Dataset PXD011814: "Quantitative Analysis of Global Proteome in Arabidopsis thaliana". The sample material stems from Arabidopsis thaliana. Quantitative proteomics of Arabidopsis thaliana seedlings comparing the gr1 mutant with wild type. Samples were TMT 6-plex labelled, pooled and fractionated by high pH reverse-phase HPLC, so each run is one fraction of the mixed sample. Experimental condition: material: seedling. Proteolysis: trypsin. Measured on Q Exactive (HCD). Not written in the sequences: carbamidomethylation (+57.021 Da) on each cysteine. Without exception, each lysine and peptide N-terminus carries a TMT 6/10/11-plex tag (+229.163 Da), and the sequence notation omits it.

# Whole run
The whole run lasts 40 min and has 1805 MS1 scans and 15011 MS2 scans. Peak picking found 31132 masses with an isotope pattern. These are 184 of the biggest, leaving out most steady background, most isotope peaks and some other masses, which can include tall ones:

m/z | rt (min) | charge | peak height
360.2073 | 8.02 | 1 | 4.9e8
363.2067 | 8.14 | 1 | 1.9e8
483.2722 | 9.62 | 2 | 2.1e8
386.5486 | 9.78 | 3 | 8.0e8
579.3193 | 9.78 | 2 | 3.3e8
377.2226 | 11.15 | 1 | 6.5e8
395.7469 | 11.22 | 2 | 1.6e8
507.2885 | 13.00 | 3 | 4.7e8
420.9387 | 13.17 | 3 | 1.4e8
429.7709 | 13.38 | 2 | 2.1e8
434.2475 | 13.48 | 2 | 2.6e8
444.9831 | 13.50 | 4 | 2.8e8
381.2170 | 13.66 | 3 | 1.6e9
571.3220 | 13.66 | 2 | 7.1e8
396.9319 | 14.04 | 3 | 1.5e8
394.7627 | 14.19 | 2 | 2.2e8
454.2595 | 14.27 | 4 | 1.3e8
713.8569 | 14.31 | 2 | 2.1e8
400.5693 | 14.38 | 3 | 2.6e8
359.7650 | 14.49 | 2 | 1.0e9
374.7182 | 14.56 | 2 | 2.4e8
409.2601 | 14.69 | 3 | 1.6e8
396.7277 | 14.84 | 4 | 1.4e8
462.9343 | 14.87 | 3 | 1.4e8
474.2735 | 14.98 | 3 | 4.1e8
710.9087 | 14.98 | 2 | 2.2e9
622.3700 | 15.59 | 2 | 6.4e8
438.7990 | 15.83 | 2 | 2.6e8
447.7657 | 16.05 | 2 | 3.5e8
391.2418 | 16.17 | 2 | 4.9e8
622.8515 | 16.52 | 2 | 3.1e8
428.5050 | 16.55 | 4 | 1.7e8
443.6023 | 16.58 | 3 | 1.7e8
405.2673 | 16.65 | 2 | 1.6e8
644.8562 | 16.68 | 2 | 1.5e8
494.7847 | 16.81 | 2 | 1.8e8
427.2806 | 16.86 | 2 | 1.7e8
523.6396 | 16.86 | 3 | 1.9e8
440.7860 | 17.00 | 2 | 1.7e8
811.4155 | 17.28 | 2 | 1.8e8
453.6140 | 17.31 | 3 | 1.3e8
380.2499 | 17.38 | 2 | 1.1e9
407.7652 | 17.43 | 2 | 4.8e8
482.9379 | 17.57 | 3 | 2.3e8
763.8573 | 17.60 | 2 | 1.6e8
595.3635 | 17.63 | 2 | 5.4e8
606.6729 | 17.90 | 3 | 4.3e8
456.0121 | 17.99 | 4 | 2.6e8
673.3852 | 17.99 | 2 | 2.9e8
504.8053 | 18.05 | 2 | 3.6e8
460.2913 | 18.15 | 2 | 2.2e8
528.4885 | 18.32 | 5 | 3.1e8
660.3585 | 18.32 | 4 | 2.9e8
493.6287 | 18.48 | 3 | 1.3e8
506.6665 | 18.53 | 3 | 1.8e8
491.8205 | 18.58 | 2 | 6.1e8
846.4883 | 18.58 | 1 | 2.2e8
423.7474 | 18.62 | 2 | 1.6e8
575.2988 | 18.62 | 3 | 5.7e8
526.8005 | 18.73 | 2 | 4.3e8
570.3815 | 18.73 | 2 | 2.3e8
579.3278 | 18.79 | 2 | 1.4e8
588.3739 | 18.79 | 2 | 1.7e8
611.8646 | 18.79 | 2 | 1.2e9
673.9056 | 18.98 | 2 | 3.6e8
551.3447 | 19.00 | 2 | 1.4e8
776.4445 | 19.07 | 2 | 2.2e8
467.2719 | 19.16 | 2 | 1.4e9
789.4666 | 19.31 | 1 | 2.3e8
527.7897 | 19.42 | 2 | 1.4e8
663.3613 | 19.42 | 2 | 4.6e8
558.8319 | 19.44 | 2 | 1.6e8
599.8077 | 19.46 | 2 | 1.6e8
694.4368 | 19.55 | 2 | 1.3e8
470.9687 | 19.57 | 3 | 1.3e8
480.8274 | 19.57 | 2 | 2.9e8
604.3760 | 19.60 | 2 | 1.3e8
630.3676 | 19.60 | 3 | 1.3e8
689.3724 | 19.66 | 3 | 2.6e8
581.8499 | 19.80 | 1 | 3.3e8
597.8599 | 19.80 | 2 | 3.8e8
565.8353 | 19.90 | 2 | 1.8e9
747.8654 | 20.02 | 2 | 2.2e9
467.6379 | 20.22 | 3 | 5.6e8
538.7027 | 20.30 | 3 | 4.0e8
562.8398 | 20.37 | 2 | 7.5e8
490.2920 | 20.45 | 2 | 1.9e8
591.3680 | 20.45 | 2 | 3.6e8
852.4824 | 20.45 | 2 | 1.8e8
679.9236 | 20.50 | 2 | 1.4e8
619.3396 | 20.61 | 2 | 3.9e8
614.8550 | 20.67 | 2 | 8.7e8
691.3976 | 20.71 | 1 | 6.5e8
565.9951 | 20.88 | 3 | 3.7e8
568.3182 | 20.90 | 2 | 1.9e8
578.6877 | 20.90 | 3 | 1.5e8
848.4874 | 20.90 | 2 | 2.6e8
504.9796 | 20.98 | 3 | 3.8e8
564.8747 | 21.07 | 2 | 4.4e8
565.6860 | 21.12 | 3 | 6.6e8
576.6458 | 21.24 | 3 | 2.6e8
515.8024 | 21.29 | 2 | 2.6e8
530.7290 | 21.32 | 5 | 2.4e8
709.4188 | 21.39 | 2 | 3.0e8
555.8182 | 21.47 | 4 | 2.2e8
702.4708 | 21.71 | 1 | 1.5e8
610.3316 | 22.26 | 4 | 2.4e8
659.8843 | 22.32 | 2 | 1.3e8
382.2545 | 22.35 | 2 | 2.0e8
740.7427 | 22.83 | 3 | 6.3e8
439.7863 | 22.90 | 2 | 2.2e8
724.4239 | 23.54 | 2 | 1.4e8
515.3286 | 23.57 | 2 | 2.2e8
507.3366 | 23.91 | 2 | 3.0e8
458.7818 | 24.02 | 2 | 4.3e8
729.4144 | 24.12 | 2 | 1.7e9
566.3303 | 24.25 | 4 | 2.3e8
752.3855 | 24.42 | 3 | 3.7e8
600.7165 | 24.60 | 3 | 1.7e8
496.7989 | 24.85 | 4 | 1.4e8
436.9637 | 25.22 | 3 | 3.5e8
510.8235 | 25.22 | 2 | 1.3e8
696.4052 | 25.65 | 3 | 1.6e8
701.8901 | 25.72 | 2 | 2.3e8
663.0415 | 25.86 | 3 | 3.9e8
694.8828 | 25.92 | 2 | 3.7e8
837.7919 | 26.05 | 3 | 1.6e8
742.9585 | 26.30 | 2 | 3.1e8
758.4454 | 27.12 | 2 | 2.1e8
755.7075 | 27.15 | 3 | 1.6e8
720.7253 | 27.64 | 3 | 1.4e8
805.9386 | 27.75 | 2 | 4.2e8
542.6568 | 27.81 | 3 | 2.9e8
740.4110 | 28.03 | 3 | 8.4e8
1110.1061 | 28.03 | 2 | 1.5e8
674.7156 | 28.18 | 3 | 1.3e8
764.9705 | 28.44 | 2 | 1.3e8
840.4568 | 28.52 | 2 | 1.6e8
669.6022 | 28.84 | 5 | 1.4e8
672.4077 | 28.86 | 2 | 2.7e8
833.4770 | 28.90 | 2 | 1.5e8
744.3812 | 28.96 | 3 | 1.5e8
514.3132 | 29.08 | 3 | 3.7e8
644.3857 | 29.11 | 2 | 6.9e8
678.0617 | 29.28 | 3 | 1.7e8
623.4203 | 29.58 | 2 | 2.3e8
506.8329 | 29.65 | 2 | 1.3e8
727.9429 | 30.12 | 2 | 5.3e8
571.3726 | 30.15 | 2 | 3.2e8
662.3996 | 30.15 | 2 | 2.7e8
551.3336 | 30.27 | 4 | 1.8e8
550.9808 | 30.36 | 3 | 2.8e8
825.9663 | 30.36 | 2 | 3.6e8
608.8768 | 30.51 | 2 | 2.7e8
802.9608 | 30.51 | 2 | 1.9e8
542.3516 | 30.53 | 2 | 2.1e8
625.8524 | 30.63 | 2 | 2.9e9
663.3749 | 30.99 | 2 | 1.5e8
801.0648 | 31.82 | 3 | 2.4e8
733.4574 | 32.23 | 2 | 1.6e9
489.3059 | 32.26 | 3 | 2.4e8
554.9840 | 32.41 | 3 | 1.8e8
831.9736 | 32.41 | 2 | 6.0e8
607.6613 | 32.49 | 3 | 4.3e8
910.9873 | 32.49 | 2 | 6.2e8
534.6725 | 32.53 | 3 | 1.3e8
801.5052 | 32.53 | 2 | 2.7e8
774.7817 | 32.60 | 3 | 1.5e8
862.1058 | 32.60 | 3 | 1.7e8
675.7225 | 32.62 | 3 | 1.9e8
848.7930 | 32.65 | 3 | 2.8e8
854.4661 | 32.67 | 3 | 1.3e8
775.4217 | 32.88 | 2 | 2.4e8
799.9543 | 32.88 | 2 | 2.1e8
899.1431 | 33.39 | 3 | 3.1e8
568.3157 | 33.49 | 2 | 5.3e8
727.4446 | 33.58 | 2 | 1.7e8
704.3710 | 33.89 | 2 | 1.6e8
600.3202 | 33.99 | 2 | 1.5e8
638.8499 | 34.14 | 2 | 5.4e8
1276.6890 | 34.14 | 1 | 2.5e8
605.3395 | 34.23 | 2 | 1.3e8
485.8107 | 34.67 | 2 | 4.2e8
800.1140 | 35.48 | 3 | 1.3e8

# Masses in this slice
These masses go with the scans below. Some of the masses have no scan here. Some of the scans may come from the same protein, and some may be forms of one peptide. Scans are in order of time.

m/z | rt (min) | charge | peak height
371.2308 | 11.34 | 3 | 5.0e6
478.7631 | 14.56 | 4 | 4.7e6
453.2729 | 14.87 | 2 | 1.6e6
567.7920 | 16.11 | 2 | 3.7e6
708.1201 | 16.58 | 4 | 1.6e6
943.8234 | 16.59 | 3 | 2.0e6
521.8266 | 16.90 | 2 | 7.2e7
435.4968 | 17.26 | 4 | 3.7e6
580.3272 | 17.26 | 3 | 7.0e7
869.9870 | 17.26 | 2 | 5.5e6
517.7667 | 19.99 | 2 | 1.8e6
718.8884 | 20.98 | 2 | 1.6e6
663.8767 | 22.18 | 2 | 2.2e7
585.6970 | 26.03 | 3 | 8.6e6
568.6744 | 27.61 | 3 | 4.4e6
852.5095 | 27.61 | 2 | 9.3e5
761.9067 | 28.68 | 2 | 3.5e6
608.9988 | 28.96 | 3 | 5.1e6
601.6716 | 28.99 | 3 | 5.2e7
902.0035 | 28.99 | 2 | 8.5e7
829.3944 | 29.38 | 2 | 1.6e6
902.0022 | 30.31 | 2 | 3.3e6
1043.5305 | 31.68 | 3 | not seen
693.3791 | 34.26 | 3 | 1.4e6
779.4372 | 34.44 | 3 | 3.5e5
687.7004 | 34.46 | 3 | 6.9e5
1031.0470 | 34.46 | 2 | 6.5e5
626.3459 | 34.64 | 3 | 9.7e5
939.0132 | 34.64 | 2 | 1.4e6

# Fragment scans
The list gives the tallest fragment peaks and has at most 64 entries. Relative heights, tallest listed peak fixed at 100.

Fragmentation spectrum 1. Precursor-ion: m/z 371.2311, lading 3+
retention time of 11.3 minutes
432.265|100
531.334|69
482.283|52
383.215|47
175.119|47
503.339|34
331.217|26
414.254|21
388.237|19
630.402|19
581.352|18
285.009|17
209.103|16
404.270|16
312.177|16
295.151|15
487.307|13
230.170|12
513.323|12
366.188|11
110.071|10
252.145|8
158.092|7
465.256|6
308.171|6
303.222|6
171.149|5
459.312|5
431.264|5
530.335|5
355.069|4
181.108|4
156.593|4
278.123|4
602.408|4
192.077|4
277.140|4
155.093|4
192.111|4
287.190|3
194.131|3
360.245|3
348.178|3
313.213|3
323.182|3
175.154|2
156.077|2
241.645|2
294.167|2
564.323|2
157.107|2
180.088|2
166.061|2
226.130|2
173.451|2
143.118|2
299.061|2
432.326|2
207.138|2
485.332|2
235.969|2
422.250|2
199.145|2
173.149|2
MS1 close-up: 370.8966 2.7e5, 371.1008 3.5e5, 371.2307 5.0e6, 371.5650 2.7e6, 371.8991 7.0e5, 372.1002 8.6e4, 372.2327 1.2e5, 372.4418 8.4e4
Best candidate: TTVVVAHR, probability 99%
Source protein: ABC transporter B family member 4 (ABCB4, O80725) (or a close relative)
Annotated peaks: y1 = 175.119, y2 = 312.177, y2 2+ = 156.593, y3 = 383.215, y3 2+ = 192.111, y4 = 482.283, y4 2+ = 241.645, y5 = 581.352, b1 = 331.217, b2 = 432.265, b3 = 531.334, b4 = 630.402, y1-H2O = 157.107, y1-NH3 = 158.092, y2-H2O = 294.167, y2-NH3 = 295.151, y3-NH3 = 366.188, y4-NH3 = 465.256, y5-NH3 = 564.323, b2-H2O = 414.254, b3-H2O = 513.323, a1 = 303.222, a2 = 404.270, a3 = 503.339, a4 = 602.408, VV-CO internal = 171.149, AH-CO internal = 181.108, VV internal = 199.145, AH internal = 209.103, VAH internal = 308.171, Imm-H = 110.071, intact tag = 230.170

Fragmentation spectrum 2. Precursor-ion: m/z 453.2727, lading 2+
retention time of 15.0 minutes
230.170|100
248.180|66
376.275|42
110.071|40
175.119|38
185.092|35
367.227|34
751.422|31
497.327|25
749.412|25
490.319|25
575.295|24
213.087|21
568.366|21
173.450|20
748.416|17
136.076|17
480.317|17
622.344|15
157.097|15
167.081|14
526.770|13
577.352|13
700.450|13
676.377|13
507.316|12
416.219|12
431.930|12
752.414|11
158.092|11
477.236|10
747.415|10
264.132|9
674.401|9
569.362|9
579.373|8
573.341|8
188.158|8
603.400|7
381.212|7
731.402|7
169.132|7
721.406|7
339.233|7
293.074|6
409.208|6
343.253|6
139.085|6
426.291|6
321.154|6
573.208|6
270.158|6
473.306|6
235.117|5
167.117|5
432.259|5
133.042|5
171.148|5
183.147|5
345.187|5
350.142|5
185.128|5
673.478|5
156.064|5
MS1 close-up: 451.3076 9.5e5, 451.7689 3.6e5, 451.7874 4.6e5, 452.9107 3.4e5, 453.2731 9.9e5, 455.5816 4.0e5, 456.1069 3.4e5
Best candidate: unassigned

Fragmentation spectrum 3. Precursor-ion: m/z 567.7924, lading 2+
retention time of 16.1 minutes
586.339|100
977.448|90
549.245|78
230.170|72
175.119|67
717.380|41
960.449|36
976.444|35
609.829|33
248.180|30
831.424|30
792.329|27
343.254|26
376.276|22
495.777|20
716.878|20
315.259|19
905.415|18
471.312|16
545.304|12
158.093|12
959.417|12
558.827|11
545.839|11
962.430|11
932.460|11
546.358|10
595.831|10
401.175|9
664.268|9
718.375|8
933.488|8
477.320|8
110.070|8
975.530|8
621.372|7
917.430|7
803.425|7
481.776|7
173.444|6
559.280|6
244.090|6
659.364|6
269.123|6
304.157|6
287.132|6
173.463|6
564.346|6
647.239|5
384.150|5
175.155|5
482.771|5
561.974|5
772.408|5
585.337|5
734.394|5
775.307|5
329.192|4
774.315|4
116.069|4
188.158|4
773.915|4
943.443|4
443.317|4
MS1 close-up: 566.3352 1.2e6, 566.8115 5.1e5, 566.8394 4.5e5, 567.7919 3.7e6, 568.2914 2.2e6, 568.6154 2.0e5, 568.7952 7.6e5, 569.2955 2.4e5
Best candidate: IQDMNER, probability 99%
Source protein: Mitochondrial import inner membrane translocase subunit TIM44-2 (TIM44-2, Q5XF06)
Annotated peaks: y1 = 175.119, y4 = 549.245, y5 = 664.268, y6 = 792.329, b1 = 343.254, b2 = 471.312, b3 = 586.339, b4 = 717.380, b5 = 831.424, y1-NH3 = 158.093, y2-NH3 = 287.132, y3-NH3 = 401.175, y5-NH3 = 647.239, y6-H2O = 774.315, y6-NH3 = 775.307, b6-NH3 = 943.443, a1 = 315.259, a2 = 443.317, a5 = 803.425, p-NH3 2+ = 559.280, QD internal = 244.090, intact tag = 230.170

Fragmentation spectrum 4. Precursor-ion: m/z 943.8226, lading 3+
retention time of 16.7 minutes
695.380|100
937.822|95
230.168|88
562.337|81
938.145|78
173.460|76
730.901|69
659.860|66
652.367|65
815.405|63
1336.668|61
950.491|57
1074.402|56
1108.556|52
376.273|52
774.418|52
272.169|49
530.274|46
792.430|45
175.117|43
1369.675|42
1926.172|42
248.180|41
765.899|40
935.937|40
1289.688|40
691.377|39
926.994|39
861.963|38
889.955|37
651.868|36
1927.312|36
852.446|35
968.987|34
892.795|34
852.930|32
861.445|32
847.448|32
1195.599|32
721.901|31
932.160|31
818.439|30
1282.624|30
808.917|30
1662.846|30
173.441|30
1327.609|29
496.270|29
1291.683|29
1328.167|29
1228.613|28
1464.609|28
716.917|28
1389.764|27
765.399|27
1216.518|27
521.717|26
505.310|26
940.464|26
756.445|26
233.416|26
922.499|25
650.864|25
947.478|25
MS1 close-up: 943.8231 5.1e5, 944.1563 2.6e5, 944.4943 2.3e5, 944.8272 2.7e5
Best candidate: LGKEESAESASSSGTGTTEGEK, probability 99%
Source protein: Mitochondrial import inner membrane translocase subunit TIM44-2 (TIM44-2, Q5XF06)
Annotated peaks: y1 = 376.273, y2 = 505.310, y3 = 562.337, y4 = 691.377, y5 = 792.430, y7 = 950.491, y9 = 1108.556, y10 = 1195.599, y11 = 1282.624, y12 = 1369.675, b8 2+ = 651.868, b9 = 1389.764, b9 2+ = 695.380, b10 2+ = 730.901, b11 2+ = 774.418, b13 2+ = 861.445, b14 2+ = 889.955, b15 2+ = 940.464, b16 2+ = 968.987, b10-H2O 2+ = 721.901, b11-H2O 2+ = 765.399, b11-NH3 2+ = 765.899, b12-H2O 2+ = 808.917, b13-H2O 2+ = 852.446, b13-NH3 2+ = 852.930, p-H2O 3+ = 937.822, p-NH3 3+ = 938.145, intact tag = 230.168

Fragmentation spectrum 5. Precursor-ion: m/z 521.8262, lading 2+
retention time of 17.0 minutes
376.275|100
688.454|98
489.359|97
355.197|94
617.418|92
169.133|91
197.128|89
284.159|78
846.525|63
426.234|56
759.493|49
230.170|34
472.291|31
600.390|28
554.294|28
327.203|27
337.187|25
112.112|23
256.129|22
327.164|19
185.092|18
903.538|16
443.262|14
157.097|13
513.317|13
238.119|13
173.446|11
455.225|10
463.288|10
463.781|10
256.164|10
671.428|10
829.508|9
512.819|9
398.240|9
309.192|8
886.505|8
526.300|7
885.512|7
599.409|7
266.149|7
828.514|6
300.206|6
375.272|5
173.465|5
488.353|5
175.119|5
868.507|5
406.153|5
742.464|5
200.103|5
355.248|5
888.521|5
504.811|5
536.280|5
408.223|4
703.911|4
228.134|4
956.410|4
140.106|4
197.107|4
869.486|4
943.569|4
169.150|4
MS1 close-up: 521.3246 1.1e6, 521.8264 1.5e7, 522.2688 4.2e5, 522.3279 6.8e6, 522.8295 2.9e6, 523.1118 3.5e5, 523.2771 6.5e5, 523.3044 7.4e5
Best candidate: none found

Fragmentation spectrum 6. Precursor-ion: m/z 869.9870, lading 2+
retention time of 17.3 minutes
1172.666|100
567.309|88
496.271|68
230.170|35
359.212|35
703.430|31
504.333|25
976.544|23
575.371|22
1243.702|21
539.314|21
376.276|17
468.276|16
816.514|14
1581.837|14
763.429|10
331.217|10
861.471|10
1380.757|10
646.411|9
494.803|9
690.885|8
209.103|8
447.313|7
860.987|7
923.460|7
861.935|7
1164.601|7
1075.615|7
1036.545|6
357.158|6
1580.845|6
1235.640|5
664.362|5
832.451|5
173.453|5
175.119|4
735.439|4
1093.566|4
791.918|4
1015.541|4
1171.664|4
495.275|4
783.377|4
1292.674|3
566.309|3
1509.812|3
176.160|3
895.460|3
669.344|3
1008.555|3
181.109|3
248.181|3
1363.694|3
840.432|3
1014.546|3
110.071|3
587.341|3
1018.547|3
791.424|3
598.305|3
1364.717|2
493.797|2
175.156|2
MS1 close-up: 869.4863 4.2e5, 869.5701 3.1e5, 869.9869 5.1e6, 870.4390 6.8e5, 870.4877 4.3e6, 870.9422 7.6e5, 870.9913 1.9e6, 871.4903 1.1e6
Best candidate: EHAPVCLGAAGAK, probability 99%
Source protein: 3-isopropylmalate dehydratase small subunit 2 (SSU2, Q9ZW84) (or a close relative)
Annotated peaks: y1 = 376.276, y2 = 447.313, y3 = 504.333, y4 = 575.371, y5 = 646.411, y6 = 703.430, y7 = 816.514, y8 = 976.544, y9 = 1075.615, y10 = 1172.666, y11 = 1243.702, y12 = 1380.757, y12 2+ = 690.885, b1 = 359.212, b2 = 496.271, b3 = 567.309, b4 = 664.362, b5 = 763.429, b6 = 923.460, b7 = 1036.545, b8 = 1093.566, b9 = 1164.601, b10 = 1235.640, b12 = 1363.694, a1 = 331.217, a2 = 468.276, a3 = 539.314, a5 = 735.439, a6 = 895.460, a7 = 1008.555, p-H2O 2+ = 860.987, p-NH3 2+ = 861.471, HA-CO internal = 181.109, HA internal = 209.103, PVC internal = 357.158, PVCLGA internal = 598.305, Imm-H = 110.071, intact tag = 230.170

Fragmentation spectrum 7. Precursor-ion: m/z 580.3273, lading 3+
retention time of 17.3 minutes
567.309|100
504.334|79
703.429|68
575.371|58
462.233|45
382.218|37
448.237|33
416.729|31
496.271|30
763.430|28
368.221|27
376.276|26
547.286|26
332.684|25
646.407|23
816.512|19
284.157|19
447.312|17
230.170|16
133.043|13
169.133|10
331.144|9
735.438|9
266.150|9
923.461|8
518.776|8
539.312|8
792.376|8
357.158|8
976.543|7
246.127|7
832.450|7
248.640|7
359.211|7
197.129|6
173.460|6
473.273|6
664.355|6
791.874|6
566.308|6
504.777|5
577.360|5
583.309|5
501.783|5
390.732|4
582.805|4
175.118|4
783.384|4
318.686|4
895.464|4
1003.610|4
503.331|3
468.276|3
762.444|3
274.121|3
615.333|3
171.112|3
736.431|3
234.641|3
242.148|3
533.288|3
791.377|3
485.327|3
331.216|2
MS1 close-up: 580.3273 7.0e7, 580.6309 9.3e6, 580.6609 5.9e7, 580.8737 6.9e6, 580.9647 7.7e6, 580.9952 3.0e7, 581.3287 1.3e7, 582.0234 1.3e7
Same neutral mass as scan 6, in a different charge state and at about the same time. Shared peaks include that scan's y1, y2, y3, y4, y5, y6, y7 and y8.
Best candidate: EHAPVCLGAAGAK, probability 99%
Source protein: 3-isopropylmalate dehydratase small subunit 2 (SSU2, Q9ZW84) (or a close relative)
Annotated peaks: y1 = 376.276, y2 = 447.312, y3 = 504.334, y4 = 575.371, y5 = 646.407, y6 = 703.429, y7 = 816.512, y8 = 976.543, b1 = 359.211, b2 = 496.271, b2 2+ = 248.640, b3 = 567.309, b3 2+ = 284.157, b4 = 664.355, b4 2+ = 332.684, b5 = 763.430, b5 2+ = 382.218, b6 = 923.461, b6 2+ = 462.233, b7 2+ = 518.776, b8 2+ = 547.286, b9 2+ = 582.805, a1 = 331.216, a2 = 468.276, a3 = 539.312, a5 = 735.438, a6 = 895.464, PV-CO internal = 169.133, LG internal = 171.112, PV internal = 197.129, LGA internal = 242.148, CL-CO internal = 246.127, CL internal = 274.121, CLG internal = 331.144, PVC internal = 357.158, Imm-C(cam) = 133.043, intact tag = 230.170, b9 2+ 13C = 583.309

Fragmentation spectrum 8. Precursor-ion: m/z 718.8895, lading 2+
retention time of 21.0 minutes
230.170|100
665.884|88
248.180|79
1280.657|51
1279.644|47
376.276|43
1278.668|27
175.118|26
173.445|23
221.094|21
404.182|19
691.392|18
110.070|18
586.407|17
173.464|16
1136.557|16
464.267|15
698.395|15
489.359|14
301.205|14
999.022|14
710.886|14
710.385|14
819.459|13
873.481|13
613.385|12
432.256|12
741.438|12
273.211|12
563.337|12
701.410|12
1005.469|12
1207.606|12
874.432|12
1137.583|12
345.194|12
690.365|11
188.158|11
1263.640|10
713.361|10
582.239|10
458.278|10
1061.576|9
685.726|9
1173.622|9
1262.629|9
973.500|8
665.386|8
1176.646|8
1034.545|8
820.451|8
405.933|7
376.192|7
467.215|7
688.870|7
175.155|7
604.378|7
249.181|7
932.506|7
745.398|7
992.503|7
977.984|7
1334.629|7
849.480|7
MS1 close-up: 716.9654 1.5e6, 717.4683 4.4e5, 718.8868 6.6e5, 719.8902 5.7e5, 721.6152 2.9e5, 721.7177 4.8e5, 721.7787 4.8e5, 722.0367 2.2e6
Best candidate: AYVQQLENSR, probability 99%
Source protein: Transcription factor PERIANTHIA (PAN, Q9SX27) (or a close relative)
Annotated peaks: y1 = 175.118, y3 = 376.192, y7 = 874.432, y8 = 973.500, y9 = 1136.557, b1 = 301.205, b2 = 464.267, b3 = 563.337, b4 = 691.392, b7 = 1061.576, a1 = 273.211, intact tag = 230.170

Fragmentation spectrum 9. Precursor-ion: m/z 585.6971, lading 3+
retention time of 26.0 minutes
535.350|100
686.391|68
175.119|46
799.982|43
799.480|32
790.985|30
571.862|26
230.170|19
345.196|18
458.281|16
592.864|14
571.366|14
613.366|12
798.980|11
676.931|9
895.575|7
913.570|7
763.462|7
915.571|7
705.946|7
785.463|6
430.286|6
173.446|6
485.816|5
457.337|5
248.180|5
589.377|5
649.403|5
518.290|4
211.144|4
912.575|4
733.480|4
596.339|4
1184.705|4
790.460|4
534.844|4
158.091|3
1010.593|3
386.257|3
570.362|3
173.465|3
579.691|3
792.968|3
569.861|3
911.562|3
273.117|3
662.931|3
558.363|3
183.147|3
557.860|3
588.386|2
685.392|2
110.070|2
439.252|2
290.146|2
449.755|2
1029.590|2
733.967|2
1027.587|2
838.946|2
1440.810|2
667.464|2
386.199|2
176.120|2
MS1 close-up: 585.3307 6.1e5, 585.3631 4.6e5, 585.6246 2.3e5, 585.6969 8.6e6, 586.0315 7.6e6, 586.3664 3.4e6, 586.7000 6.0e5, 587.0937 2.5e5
Best candidate: DIIN(+0.98)VKPLIDR, probability 99%
Source protein: Oxygen-evolving enhancer protein 3-1, chloroplastic (PSBQ1, Q9XFT3)
Annotated peaks: y1 = 175.119, y2 = 290.146, y5 = 613.366, y6 2+ = 485.816, y7 2+ = 535.350, y8 2+ = 592.864, y9 2+ = 649.403, y10 2+ = 705.946, b1 = 345.196, b2 = 458.281, b3 = 571.366, b4 = 686.391, b5 = 785.463, b6 2+ = 571.862, b8 2+ = 676.931, b9 2+ = 733.480, b10 2+ = 790.985, y1-NH3 = 158.091, y2-NH3 = 273.117, y3-NH3 = 386.199, y5-NH3 = 596.339, a2 = 430.286, p-H2O 3+ = 579.691, PL-CO internal = 183.147, PL internal = 211.144, PLID internal = 439.252, VK internal = 457.337, intact tag = 230.170, y1 13C = 176.120

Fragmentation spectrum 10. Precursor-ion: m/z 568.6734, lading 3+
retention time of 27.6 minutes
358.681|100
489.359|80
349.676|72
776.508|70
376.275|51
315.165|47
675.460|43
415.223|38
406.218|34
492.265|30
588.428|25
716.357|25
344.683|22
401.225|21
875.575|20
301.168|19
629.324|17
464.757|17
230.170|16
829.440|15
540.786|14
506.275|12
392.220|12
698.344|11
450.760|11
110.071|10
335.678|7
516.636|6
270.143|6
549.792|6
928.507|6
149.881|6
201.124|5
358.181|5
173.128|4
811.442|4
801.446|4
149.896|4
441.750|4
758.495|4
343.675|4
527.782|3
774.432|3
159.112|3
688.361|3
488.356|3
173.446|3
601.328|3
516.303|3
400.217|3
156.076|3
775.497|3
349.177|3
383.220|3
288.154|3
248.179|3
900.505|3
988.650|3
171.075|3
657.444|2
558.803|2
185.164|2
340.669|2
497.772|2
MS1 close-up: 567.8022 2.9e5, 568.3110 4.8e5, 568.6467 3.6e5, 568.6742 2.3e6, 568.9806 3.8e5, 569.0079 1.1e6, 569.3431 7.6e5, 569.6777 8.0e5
Best candidate: FDHSLVTSVLK, probability 99%
Source protein: Catalytic/ hydrolase (At2g35440, Q682E0)
Annotated peaks: y1 = 376.275, y2 = 489.359, y3 = 588.428, y4 = 675.460, y5 = 776.508, y6 = 875.575, y7 = 988.650, b2 = 492.265, b3 = 629.324, b3 2+ = 315.165, b4 = 716.357, b4 2+ = 358.681, b5 = 829.440, b5 2+ = 415.223, b6 = 928.507, b6 2+ = 464.757, b8 2+ = 558.803, y4-H2O = 657.444, y5-H2O = 758.495, b4-H2O = 698.344, b4-H2O 2+ = 349.676, b5-H2O 2+ = 406.218, b7-H2O 2+ = 506.275, b8-H2O 2+ = 549.792, a3 = 601.328, a4 = 688.361, a5 = 801.446, SL-CO internal = 173.128, SL internal = 201.124, VTS-H2O internal = 270.143, VTS internal = 288.154, Imm-H = 110.071, intact tag = 230.170

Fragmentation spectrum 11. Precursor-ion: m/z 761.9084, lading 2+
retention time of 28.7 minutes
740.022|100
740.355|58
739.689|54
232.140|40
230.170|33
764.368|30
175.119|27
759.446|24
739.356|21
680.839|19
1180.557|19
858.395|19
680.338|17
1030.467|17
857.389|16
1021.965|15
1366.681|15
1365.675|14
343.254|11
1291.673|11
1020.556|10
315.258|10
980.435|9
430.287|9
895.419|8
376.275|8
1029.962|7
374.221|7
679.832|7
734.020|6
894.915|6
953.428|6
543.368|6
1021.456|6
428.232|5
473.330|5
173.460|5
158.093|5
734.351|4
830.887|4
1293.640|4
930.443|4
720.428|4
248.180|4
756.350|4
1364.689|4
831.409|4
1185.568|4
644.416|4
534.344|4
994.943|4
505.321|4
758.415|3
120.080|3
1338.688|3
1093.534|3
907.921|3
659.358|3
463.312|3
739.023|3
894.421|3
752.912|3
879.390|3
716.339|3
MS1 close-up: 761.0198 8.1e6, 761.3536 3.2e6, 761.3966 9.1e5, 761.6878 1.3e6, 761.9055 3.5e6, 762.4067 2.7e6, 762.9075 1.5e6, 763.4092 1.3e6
Best candidate: ISITDFGGVGDGR, probability 99%
Source protein: Rhamnogalacturonase A/B/Epimerase-like pectate lyase domain-containing protein (AN1_LOCUS19115, A0A654FS51)
Annotated peaks: y1 = 175.119, y2 = 232.140, y8 = 764.368, y9 = 879.390, y10 = 980.435, y11 = 1093.534, y12 = 1180.557, b1 = 343.254, b2 = 430.287, b3 = 543.368, b4 = 644.416, b5 = 759.446, b8 = 1020.556, b11 = 1291.673, y1-NH3 = 158.093, a1 = 315.258, Imm-F = 120.080, intact tag = 230.170

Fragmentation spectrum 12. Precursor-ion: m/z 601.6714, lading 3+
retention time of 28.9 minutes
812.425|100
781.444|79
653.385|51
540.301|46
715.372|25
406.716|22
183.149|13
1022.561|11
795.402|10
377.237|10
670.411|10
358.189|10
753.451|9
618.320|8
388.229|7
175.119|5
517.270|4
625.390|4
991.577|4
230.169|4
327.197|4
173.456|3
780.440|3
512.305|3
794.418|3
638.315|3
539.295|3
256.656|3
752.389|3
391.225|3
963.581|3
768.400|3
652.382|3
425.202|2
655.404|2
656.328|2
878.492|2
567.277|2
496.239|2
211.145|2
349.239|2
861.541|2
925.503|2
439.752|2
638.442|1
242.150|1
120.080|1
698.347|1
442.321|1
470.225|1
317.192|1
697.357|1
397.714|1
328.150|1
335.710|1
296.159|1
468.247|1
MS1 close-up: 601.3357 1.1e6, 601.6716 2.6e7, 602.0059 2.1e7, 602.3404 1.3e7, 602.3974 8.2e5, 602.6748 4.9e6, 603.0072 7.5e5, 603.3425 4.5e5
Best candidate: FYLQPLPPTEAAAR, probability 99%
Source protein: Oxygen-evolving enhancer protein 3-1, chloroplastic (PSBQ1, Q9XFT3)
Annotated peaks: y1 = 175.119, y3 = 317.192, y4 = 388.229, y5 = 517.270, y6 = 618.320, y7 = 715.372, y7 2+ = 358.189, y8 = 812.425, y8 2+ = 406.716, y9 = 925.503, y10 = 1022.561, b1 = 377.237, b2 = 540.301, b3 = 653.385, b4 = 781.444, b5 = 878.492, b6 = 991.577, y7-H2O = 697.357, y7-NH3 = 698.347, y8-H2O = 794.418, y8-NH3 = 795.402, y8-H2O 2+ = 397.714, a1 = 349.239, a2 = 512.305, a3 = 625.390, a4 = 753.451, a6 = 963.581, PL-CO internal = 183.149, PL internal = 211.145, LQ internal = 242.150, PPT internal = 296.159, PTE internal = 328.150, PPTE internal = 425.202, PTEAA internal = 470.225, PPTEA internal = 496.239, PPTEAA internal = 567.277, Imm-F = 120.080, intact tag = 230.169

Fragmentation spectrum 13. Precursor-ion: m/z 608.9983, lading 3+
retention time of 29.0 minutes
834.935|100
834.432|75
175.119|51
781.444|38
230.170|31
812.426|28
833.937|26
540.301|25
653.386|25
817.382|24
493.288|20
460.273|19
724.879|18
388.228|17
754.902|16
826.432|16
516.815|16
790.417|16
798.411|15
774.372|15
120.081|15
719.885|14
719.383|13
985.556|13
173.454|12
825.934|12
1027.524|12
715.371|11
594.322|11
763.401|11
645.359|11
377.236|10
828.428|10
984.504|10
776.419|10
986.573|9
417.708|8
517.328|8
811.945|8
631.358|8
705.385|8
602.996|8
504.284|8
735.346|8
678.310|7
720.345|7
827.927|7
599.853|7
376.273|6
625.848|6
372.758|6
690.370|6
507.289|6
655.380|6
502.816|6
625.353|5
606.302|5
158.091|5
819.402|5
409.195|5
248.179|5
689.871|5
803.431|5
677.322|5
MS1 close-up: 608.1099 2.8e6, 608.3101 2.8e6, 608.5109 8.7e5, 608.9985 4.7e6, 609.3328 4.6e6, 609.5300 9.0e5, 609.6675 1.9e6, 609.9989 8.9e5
Against scan 12, the neutral mass is about 21.98 Da heavier. Recurring here: scan 12's b1, b2, b3, b4, y1 and y4. Moved by the same mass, divided by the ion's charge: scan 12's y8 2+ to 417.708.
Best candidate: FYLQPLPPTEAAAR, carrying a sodium ion in place of a proton (+21.982 Da) at an undetermined site, probability 90%
Source protein: Oxygen-evolving enhancer protein 3-1, chloroplastic (PSBQ1, Q9XFT3)
Annotated peaks: y1 = 175.119, y4 = 388.228, y8 2+ = 417.708, y13 2+ = 724.879, b1 = 377.236, b2 = 540.301, b3 = 653.386, b4 = 781.444, y1-NH3 = 158.091, y8-NH3 = 817.382, y8-NH3 2+ = 409.195, y10-NH3 = 1027.524, p-H2O 3+ = 602.996, Imm-F = 120.081, intact tag = 230.170

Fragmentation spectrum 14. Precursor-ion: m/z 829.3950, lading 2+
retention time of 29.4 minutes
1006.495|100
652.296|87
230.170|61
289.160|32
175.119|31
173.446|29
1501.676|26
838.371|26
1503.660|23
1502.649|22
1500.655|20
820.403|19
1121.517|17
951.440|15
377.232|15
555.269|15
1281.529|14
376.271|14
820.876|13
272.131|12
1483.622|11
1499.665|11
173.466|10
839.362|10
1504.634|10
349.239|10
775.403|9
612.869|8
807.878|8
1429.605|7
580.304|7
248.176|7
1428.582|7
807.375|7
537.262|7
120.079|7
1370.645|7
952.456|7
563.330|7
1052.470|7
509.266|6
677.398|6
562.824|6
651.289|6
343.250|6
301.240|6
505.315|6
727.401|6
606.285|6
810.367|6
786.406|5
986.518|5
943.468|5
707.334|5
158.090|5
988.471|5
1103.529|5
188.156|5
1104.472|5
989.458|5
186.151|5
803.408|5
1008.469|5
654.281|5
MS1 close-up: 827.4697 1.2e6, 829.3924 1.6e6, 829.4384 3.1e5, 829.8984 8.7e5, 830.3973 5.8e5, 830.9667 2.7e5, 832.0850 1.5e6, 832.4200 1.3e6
Best candidate: FCN(+0.98)WITSTENR, probability 99%
Source protein: Photosystem II protein D1 (psbA, P83755)
Annotated peaks: y1 = 175.119, y2 = 289.160, y5 = 606.285, y6 = 707.334, y7 = 820.403, y8 = 1006.495, y9 = 1121.517, y10 = 1281.529, b1 = 377.232, b2 = 537.262, b3 = 652.296, b4 = 838.371, y1-NH3 = 158.090, y2-NH3 = 272.131, y8-H2O = 988.471, y8-NH3 = 989.458, y9-H2O = 1103.529, a1 = 349.239, a2 = 509.266, p-NH3 2+ = 820.876, Imm-F = 120.079, intact tag = 230.170

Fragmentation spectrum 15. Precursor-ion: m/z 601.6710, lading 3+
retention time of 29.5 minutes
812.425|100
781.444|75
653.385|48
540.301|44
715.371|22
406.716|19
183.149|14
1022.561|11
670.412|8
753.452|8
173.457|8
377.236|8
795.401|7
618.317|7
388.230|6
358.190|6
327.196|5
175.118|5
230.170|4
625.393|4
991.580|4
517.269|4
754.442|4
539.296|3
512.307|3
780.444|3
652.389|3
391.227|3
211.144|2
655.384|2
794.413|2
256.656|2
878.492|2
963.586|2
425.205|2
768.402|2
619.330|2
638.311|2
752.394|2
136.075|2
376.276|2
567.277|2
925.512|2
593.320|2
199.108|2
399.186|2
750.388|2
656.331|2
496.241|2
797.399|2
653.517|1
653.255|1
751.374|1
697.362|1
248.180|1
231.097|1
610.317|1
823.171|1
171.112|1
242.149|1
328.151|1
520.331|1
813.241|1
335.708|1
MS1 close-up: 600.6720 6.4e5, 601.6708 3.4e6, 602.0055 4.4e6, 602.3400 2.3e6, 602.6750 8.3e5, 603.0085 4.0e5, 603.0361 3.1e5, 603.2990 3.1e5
The same precursor as scan 12. The peaks in common include that scan's y5, y6, y7, y7 2+, y8, y8 2+, y9 and y10.
Best candidate: FYLQPLPPTEAAAR, probability 99%
Source protein: Oxygen-evolving enhancer protein 3-1, chloroplastic (PSBQ1, Q9XFT3)
Annotated peaks: y1 = 175.118, y4 = 388.230, y5 = 517.269, y6 = 618.317, y7 = 715.371, y7 2+ = 358.190, y8 = 812.425, y8 2+ = 406.716, y9 = 925.512, y10 = 1022.561, b1 = 377.236, b2 = 540.301, b3 = 653.385, b4 = 781.444, b5 = 878.492, b6 = 991.580, y7-H2O = 697.362, y8-H2O = 794.413, y8-NH3 = 795.401, a2 = 512.307, a3 = 625.393, a4 = 753.452, a6 = 963.586, PT-CO internal = 171.112, PL-CO internal = 183.149, PT internal = 199.108, PL internal = 211.144, TE internal = 231.097, LQ internal = 242.149, PTE internal = 328.151, PTEA internal = 399.186, PPTE internal = 425.205, PPTEA internal = 496.241, PPTEAA internal = 567.277, Imm-Y = 136.075, intact tag = 230.170

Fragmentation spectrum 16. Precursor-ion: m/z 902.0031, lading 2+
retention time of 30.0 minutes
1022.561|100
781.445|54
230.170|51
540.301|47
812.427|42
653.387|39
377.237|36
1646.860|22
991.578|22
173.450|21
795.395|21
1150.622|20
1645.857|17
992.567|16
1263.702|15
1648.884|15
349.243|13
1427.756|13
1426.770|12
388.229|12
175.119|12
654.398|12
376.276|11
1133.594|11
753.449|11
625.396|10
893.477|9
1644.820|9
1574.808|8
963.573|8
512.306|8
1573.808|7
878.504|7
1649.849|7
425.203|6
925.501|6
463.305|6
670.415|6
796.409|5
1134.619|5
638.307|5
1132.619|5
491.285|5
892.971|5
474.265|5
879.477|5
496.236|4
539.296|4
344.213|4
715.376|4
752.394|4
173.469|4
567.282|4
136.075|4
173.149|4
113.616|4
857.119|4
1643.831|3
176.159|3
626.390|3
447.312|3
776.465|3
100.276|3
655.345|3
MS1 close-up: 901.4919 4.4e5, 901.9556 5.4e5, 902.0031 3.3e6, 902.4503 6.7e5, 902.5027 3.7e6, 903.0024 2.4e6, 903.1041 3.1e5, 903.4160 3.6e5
The same neutral mass as scan 15, in a different charge state. Shared peaks include scan 15's b5, b6, y1, y4, y7, y8, y9 and y10.
Best candidate: FYLQPLPPTEAAAR, probability 99%
Source protein: Oxygen-evolving enhancer protein 3-1, chloroplastic (PSBQ1, Q9XFT3)
Annotated peaks: y1 = 175.119, y4 = 388.229, y7 = 715.376, y8 = 812.427, y9 = 925.501, y10 = 1022.561, y11 = 1150.622, y12 = 1263.702, y13 = 1426.770, b1 = 377.237, b2 = 540.301, b3 = 653.387, b4 = 781.445, b5 = 878.504, b6 = 991.578, y8-NH3 = 795.395, y11-H2O = 1132.619, y11-NH3 = 1133.594, a1 = 349.243, a2 = 512.306, a3 = 625.396, a4 = 753.449, PPTE internal = 425.203, Imm-Y = 136.075, intact tag = 230.170

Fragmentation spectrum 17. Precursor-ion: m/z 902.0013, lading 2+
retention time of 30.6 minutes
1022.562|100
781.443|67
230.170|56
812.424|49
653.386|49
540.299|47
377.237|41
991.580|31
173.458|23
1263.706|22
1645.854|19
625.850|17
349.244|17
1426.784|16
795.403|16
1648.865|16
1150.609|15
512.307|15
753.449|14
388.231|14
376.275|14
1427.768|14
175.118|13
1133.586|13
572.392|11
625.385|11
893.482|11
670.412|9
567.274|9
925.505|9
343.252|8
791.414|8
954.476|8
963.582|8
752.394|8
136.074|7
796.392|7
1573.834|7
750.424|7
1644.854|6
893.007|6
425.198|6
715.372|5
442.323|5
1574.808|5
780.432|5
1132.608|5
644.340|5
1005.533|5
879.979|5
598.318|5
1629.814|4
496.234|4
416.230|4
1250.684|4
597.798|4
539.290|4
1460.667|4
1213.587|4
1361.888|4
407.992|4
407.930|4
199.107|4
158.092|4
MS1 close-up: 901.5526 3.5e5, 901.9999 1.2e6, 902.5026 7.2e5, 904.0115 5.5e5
The same neutral mass as scan 15, in a different charge state. The peaks in common include scan 15's b4, b6, y1, y4, y7, y8, y9 and y10.
Best candidate: FYLQPLPPTEAAAR, probability 99%
Source protein: Oxygen-evolving enhancer protein 3-1, chloroplastic (PSBQ1, Q9XFT3)
Annotated peaks: y1 = 175.118, y4 = 388.231, y7 = 715.372, y8 = 812.424, y9 = 925.505, y10 = 1022.562, y11 = 1150.609, y12 = 1263.706, y13 = 1426.784, b1 = 377.237, b2 = 540.299, b3 = 653.386, b4 = 781.443, b6 = 991.580, y1-NH3 = 158.092, y8-NH3 = 795.403, y10-NH3 = 1005.533, y11-H2O = 1132.608, y11-NH3 = 1133.586, a1 = 349.244, a2 = 512.307, a3 = 625.385, a4 = 753.449, a6 = 963.582, p-H2O 2+ = 893.007, p-NH3 2+ = 893.482, PT internal = 199.107, PPTEAA internal = 567.274, Imm-Y = 136.074, intact tag = 230.170

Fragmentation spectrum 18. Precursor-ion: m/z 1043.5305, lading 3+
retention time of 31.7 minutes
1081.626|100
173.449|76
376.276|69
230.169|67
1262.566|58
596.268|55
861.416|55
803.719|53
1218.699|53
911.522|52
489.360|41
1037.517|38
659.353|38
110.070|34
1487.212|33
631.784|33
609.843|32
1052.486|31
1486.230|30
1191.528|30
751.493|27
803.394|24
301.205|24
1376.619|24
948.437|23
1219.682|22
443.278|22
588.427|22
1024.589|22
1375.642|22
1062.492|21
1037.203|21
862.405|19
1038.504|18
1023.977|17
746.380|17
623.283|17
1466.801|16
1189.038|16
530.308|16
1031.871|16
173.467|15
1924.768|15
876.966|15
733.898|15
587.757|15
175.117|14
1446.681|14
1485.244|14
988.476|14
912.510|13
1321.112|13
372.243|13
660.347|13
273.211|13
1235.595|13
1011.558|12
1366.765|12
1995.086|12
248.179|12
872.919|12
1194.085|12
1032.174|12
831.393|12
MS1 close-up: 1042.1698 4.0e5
Best candidate: AAASESDSNEALANTTFHGLCYVLK as its M+1 isotope, probability 99%
Source protein: 3-isopropylmalate dehydratase small subunit 2 (SSU2, Q9ZW84)
Annotated peaks: y1 = 376.276, y2 = 489.360, y3 = 588.427, y4 = 751.493, y5 = 911.522, y6 = 1024.589, y7 = 1081.626, y8 = 1218.699, y8 2+ = 609.843, y10 = 1466.801, y10 2+ = 733.898, y13 2+ = 876.966, b1 = 301.205, b2 = 372.243, b3 = 443.278, b4 = 530.308, b5 = 659.353, b6 = 746.380, b7 = 861.416, b8 = 948.437, b9 = 1062.492, b10 = 1191.528, b11 = 1262.566, b12 = 1375.642, b13 = 1446.681, b18 2+ = 1023.977, b19 2+ = 1052.486, b21 2+ = 1189.038, a1 = 273.211, p-H2O 3+ = 1037.203, p-NH3 3+ = 1037.517, Imm-H = 110.070, intact tag = 230.169

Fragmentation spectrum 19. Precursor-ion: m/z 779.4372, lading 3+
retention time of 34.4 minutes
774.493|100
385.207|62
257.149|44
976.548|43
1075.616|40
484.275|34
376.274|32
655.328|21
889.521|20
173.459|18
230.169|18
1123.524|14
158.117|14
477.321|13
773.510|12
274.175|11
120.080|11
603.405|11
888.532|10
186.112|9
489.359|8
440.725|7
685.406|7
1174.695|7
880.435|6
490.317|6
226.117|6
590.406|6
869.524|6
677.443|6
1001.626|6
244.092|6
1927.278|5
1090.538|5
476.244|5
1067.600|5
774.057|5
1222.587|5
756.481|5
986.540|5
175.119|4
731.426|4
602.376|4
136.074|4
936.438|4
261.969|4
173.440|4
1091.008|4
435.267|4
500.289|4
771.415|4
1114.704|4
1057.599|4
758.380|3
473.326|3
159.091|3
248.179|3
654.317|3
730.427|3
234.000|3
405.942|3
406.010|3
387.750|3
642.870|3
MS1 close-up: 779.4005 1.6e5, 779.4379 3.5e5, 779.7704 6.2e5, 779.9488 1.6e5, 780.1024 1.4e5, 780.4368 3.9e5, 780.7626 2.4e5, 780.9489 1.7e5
Best candidate: FYDPQAGDVLIDGINLK, probability 99%
Source protein: ABC transporter B family member 4 (ABCB4, O80725)
Annotated peaks: y1 = 376.274, y2 = 489.359, y3 = 603.405, y5 = 773.510, y6 = 888.532, y7 = 1001.626, y8 = 1114.704, b3 = 655.328, b5 = 880.435, b8 = 1123.524, b9 = 1222.587, y5-NH3 = 756.481, AGD internal = 244.092, GDVL internal = 385.207, Imm-F = 120.080, Imm-Y = 136.074, intact tag = 230.169

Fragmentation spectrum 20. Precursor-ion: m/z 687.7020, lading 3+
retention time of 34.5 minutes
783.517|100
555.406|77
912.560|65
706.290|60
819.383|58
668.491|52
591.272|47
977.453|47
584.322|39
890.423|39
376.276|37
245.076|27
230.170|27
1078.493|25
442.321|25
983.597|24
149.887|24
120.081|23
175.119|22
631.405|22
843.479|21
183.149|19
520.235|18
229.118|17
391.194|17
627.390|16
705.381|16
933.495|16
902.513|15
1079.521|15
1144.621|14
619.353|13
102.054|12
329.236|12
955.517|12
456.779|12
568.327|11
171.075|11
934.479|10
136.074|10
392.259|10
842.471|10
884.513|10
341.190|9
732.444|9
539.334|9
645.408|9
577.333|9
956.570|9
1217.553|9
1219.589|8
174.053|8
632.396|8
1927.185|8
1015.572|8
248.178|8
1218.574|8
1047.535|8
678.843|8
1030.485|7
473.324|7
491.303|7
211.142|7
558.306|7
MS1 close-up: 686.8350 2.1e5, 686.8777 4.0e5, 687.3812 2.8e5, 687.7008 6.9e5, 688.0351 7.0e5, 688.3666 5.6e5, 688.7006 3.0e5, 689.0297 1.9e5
Best candidate: VLLLDEATSALDAESER, probability 99%
Source protein: ABC transporter B family member 4 (ABCB4, O80725) (or a close relative)
Annotated peaks: y1 = 175.119, y3 = 391.194, y4 = 520.235, y5 = 591.272, y7 = 819.383, y8 = 890.423, y9 = 977.453, y10 = 1078.493, b1 = 329.236, b2 = 442.321, b3 = 555.406, b4 = 668.491, b5 = 783.517, b6 = 912.560, b7 = 983.597, LD internal = 229.118, DE internal = 245.076, Imm-E = 102.054, intact tag = 230.170

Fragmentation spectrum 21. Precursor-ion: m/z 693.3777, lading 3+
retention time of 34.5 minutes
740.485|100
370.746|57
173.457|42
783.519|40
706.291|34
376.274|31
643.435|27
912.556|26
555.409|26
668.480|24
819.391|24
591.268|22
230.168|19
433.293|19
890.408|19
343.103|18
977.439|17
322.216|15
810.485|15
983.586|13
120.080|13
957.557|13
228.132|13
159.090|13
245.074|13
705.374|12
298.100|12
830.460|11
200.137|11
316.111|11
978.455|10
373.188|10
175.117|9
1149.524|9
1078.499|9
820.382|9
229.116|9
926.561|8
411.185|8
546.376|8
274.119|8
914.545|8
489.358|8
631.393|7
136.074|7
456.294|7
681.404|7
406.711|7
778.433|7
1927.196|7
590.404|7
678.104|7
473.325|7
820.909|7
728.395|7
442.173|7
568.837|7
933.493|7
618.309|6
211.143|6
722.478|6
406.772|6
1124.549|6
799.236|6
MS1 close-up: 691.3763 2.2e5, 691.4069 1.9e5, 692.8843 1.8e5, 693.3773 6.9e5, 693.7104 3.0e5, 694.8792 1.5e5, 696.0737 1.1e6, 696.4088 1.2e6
Best candidate: ILLLDEATSALDAESER as its M+3 isotope, probability 99%
Source protein: ABC transporter B family member 4 (ABCB4, O80725) (or a close relative)
Annotated peaks: y1 = 175.117, y5 = 591.268, y6 = 706.291, y8 = 890.408, y9 = 977.439, y10 = 1078.499, y11 = 1149.524, b6 = 926.561, intact tag = 230.168

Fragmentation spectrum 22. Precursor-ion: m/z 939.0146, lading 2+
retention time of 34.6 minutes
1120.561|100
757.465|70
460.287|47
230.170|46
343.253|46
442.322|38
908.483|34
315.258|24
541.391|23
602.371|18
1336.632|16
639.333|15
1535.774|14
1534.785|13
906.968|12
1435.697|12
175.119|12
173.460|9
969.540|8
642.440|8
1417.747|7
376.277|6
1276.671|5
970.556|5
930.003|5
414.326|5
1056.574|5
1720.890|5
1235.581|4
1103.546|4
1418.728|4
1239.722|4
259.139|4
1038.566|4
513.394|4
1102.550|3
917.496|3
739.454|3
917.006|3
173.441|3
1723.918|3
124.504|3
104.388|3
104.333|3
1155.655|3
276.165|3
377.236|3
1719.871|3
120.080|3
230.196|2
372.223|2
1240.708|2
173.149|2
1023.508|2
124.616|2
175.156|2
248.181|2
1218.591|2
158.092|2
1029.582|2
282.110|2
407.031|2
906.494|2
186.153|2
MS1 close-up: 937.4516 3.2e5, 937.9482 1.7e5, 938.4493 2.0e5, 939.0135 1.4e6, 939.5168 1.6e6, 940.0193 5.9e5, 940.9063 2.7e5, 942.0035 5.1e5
Best candidate: IVVTDPDSVFDALTR, probability 99%
Source protein: Eukaryotic translation initiation factor 2 subunit alpha (EIF2A, Q9FE78)
Annotated peaks: y1 = 175.119, y2 = 276.165, y4 = 460.287, y8 = 908.483, y9 = 1023.508, y10 = 1120.561, y11 = 1235.581, y12 = 1336.632, y13 = 1435.697, y14 = 1534.785, b1 = 343.253, b2 = 442.322, b3 = 541.391, b4 = 642.440, b5 = 757.465, b7 = 969.540, b8 = 1056.574, b9 = 1155.655, b11 = 1417.747, y1-NH3 = 158.092, y2-NH3 = 259.139, y3-NH3 = 372.223, y10-H2O = 1102.550, y10-NH3 = 1103.546, b5-H2O = 739.454, b8-H2O = 1038.566, a1 = 315.258, a2 = 414.326, a3 = 513.394, p-H2O 2+ = 930.003, Imm-F = 120.080, intact tag = 230.170

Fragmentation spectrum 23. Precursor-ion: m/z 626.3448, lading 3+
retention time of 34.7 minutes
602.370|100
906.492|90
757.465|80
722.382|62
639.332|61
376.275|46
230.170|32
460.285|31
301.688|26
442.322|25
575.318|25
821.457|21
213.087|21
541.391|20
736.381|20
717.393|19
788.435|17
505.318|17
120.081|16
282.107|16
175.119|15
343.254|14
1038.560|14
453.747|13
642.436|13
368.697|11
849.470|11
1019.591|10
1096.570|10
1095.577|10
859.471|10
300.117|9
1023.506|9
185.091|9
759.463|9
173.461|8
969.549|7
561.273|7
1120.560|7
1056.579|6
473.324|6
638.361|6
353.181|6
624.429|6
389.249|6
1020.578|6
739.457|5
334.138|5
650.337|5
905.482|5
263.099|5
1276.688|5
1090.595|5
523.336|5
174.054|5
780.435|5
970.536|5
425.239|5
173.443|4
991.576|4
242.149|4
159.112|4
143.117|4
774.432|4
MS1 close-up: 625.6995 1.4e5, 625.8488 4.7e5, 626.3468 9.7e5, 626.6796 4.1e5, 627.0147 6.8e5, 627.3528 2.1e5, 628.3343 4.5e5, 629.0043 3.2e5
The same neutral mass as scan 22, in a different charge state and at about the same time. Recurring here: that scan's b4, b5, b7, b8, y1, y4, y9 and y10.
Best candidate: IVVTDPDSVFDALTR, probability 99%
Source protein: Eukaryotic translation initiation factor 2 subunit alpha (EIF2A, Q9FE78)
Annotated peaks: y1 = 175.119, y3 = 389.249, y4 = 460.285, y5 = 575.318, y6 = 722.382, y7 = 821.457, y9 = 1023.506, y10 = 1120.560, b1 = 343.254, b2 = 442.322, b3 = 541.391, b4 = 642.436, b5 = 757.465, b7 = 969.549, b8 = 1056.579, y6-NH3 2+ = 353.181, b4-H2O = 624.429, b5-H2O = 739.457, b8-H2O = 1038.560, PDS-H2O internal = 282.107, PDS internal = 300.117, FDA internal = 334.138, Imm-F = 120.081, intact tag = 230.170

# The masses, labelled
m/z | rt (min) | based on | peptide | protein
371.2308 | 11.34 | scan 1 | TTVVVAHR | ABCB4 (or a close relative)
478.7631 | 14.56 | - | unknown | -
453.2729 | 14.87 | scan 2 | unknown | -
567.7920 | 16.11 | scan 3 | IQDMNER | TIM44-2
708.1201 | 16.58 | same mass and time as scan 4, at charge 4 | LGKEESAESASSSGTGTTEGEK | TIM44-2
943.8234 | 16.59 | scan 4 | LGKEESAESASSSGTGTTEGEK | TIM44-2
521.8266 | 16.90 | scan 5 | unknown | -
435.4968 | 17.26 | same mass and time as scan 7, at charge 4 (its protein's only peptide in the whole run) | EHAPVCLGAAGAK | SSU2 (or a close relative) (rests on one peptide)
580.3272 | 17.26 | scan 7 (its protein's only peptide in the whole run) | EHAPVCLGAAGAK | SSU2 (or a close relative) (rests on one peptide)
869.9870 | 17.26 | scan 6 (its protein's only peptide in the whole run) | EHAPVCLGAAGAK | SSU2 (or a close relative) (rests on one peptide)
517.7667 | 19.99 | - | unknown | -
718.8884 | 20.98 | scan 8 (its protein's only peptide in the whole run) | AYVQQLENSR | PAN (or a close relative) (rests on one peptide)
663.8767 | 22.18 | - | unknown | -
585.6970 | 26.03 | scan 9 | DIIN(+0.98)VKPLIDR | PSBQ1
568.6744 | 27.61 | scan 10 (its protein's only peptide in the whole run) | FDHSLVTSVLK | Catalytic/ hydrolase (Q682E0) (rests on one peptide)
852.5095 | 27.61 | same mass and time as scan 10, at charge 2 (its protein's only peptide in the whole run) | FDHSLVTSVLK | Catalytic/ hydrolase (Q682E0) (rests on one peptide)
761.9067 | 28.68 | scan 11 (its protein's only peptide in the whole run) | ISITDFGGVGDGR | Rhamnogalacturonase A/B/Epimerase-like pectate lyase domain-containing protein (A0A654FS51) (rests on one peptide)
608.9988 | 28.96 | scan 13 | FYLQPLPPTEAAAR plus a sodium ion in place of a proton (+21.982 Da), site not determined | PSBQ1
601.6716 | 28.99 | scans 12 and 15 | FYLQPLPPTEAAAR | PSBQ1
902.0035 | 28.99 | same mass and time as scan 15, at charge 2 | FYLQPLPPTEAAAR | PSBQ1
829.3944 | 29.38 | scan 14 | FCN(+0.98)WITSTENR | psbA
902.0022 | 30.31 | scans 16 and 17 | FYLQPLPPTEAAAR | PSBQ1
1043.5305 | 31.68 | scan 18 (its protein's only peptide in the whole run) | AAASESDSNEALANTTFHGLCYVLK as its M+1 isotope | SSU2 (rests on one peptide)
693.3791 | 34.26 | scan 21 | ILLLDEATSALDAESER as its M+3 isotope | ABCB4 (or a close relative)
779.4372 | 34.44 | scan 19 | FYDPQAGDVLIDGINLK | ABCB4
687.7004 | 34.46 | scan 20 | VLLLDEATSALDAESER | ABCB4 (or a close relative)
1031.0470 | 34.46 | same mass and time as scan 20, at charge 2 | VLLLDEATSALDAESER | ABCB4 (or a close relative)
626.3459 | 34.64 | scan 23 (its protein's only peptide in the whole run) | IVVTDPDSVFDALTR | EIF2A (rests on one peptide)
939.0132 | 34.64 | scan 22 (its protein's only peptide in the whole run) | IVVTDPDSVFDALTR | EIF2A (rests on one peptide)

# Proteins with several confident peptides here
- Scans 1, 19, 20 and 21: 4 peptides of ABC transporter B family member 4 (ABCB4, O80725). These scans cover residues 435-451, 543-559, 573-580 and 1202-1218 of its 1286 residues. 3 of the peptides could also come from a close relative.
- Scans 3 and 4: 2 peptides of Mitochondrial import inner membrane translocase subunit TIM44-2 (TIM44-2, Q5XF06). These scans cover residues 136-157 and 297-303 of its 469 residues.
- Scans 6, 7 and 18: 2 peptides of 3-isopropylmalate dehydratase small subunit 2 (SSU2, Q9ZW84). These scans cover residues 60-84 and 153-165 of its 256 residues. 1 of the peptides could also come from a close relative.
- Scans 9, 12, 13, 15, 16 and 17: 2 peptides of Oxygen-evolving enhancer protein 3-1, chloroplastic (PSBQ1, Q9XFT3). These scans cover residues 113-126 and 133-143 of its 224 residues.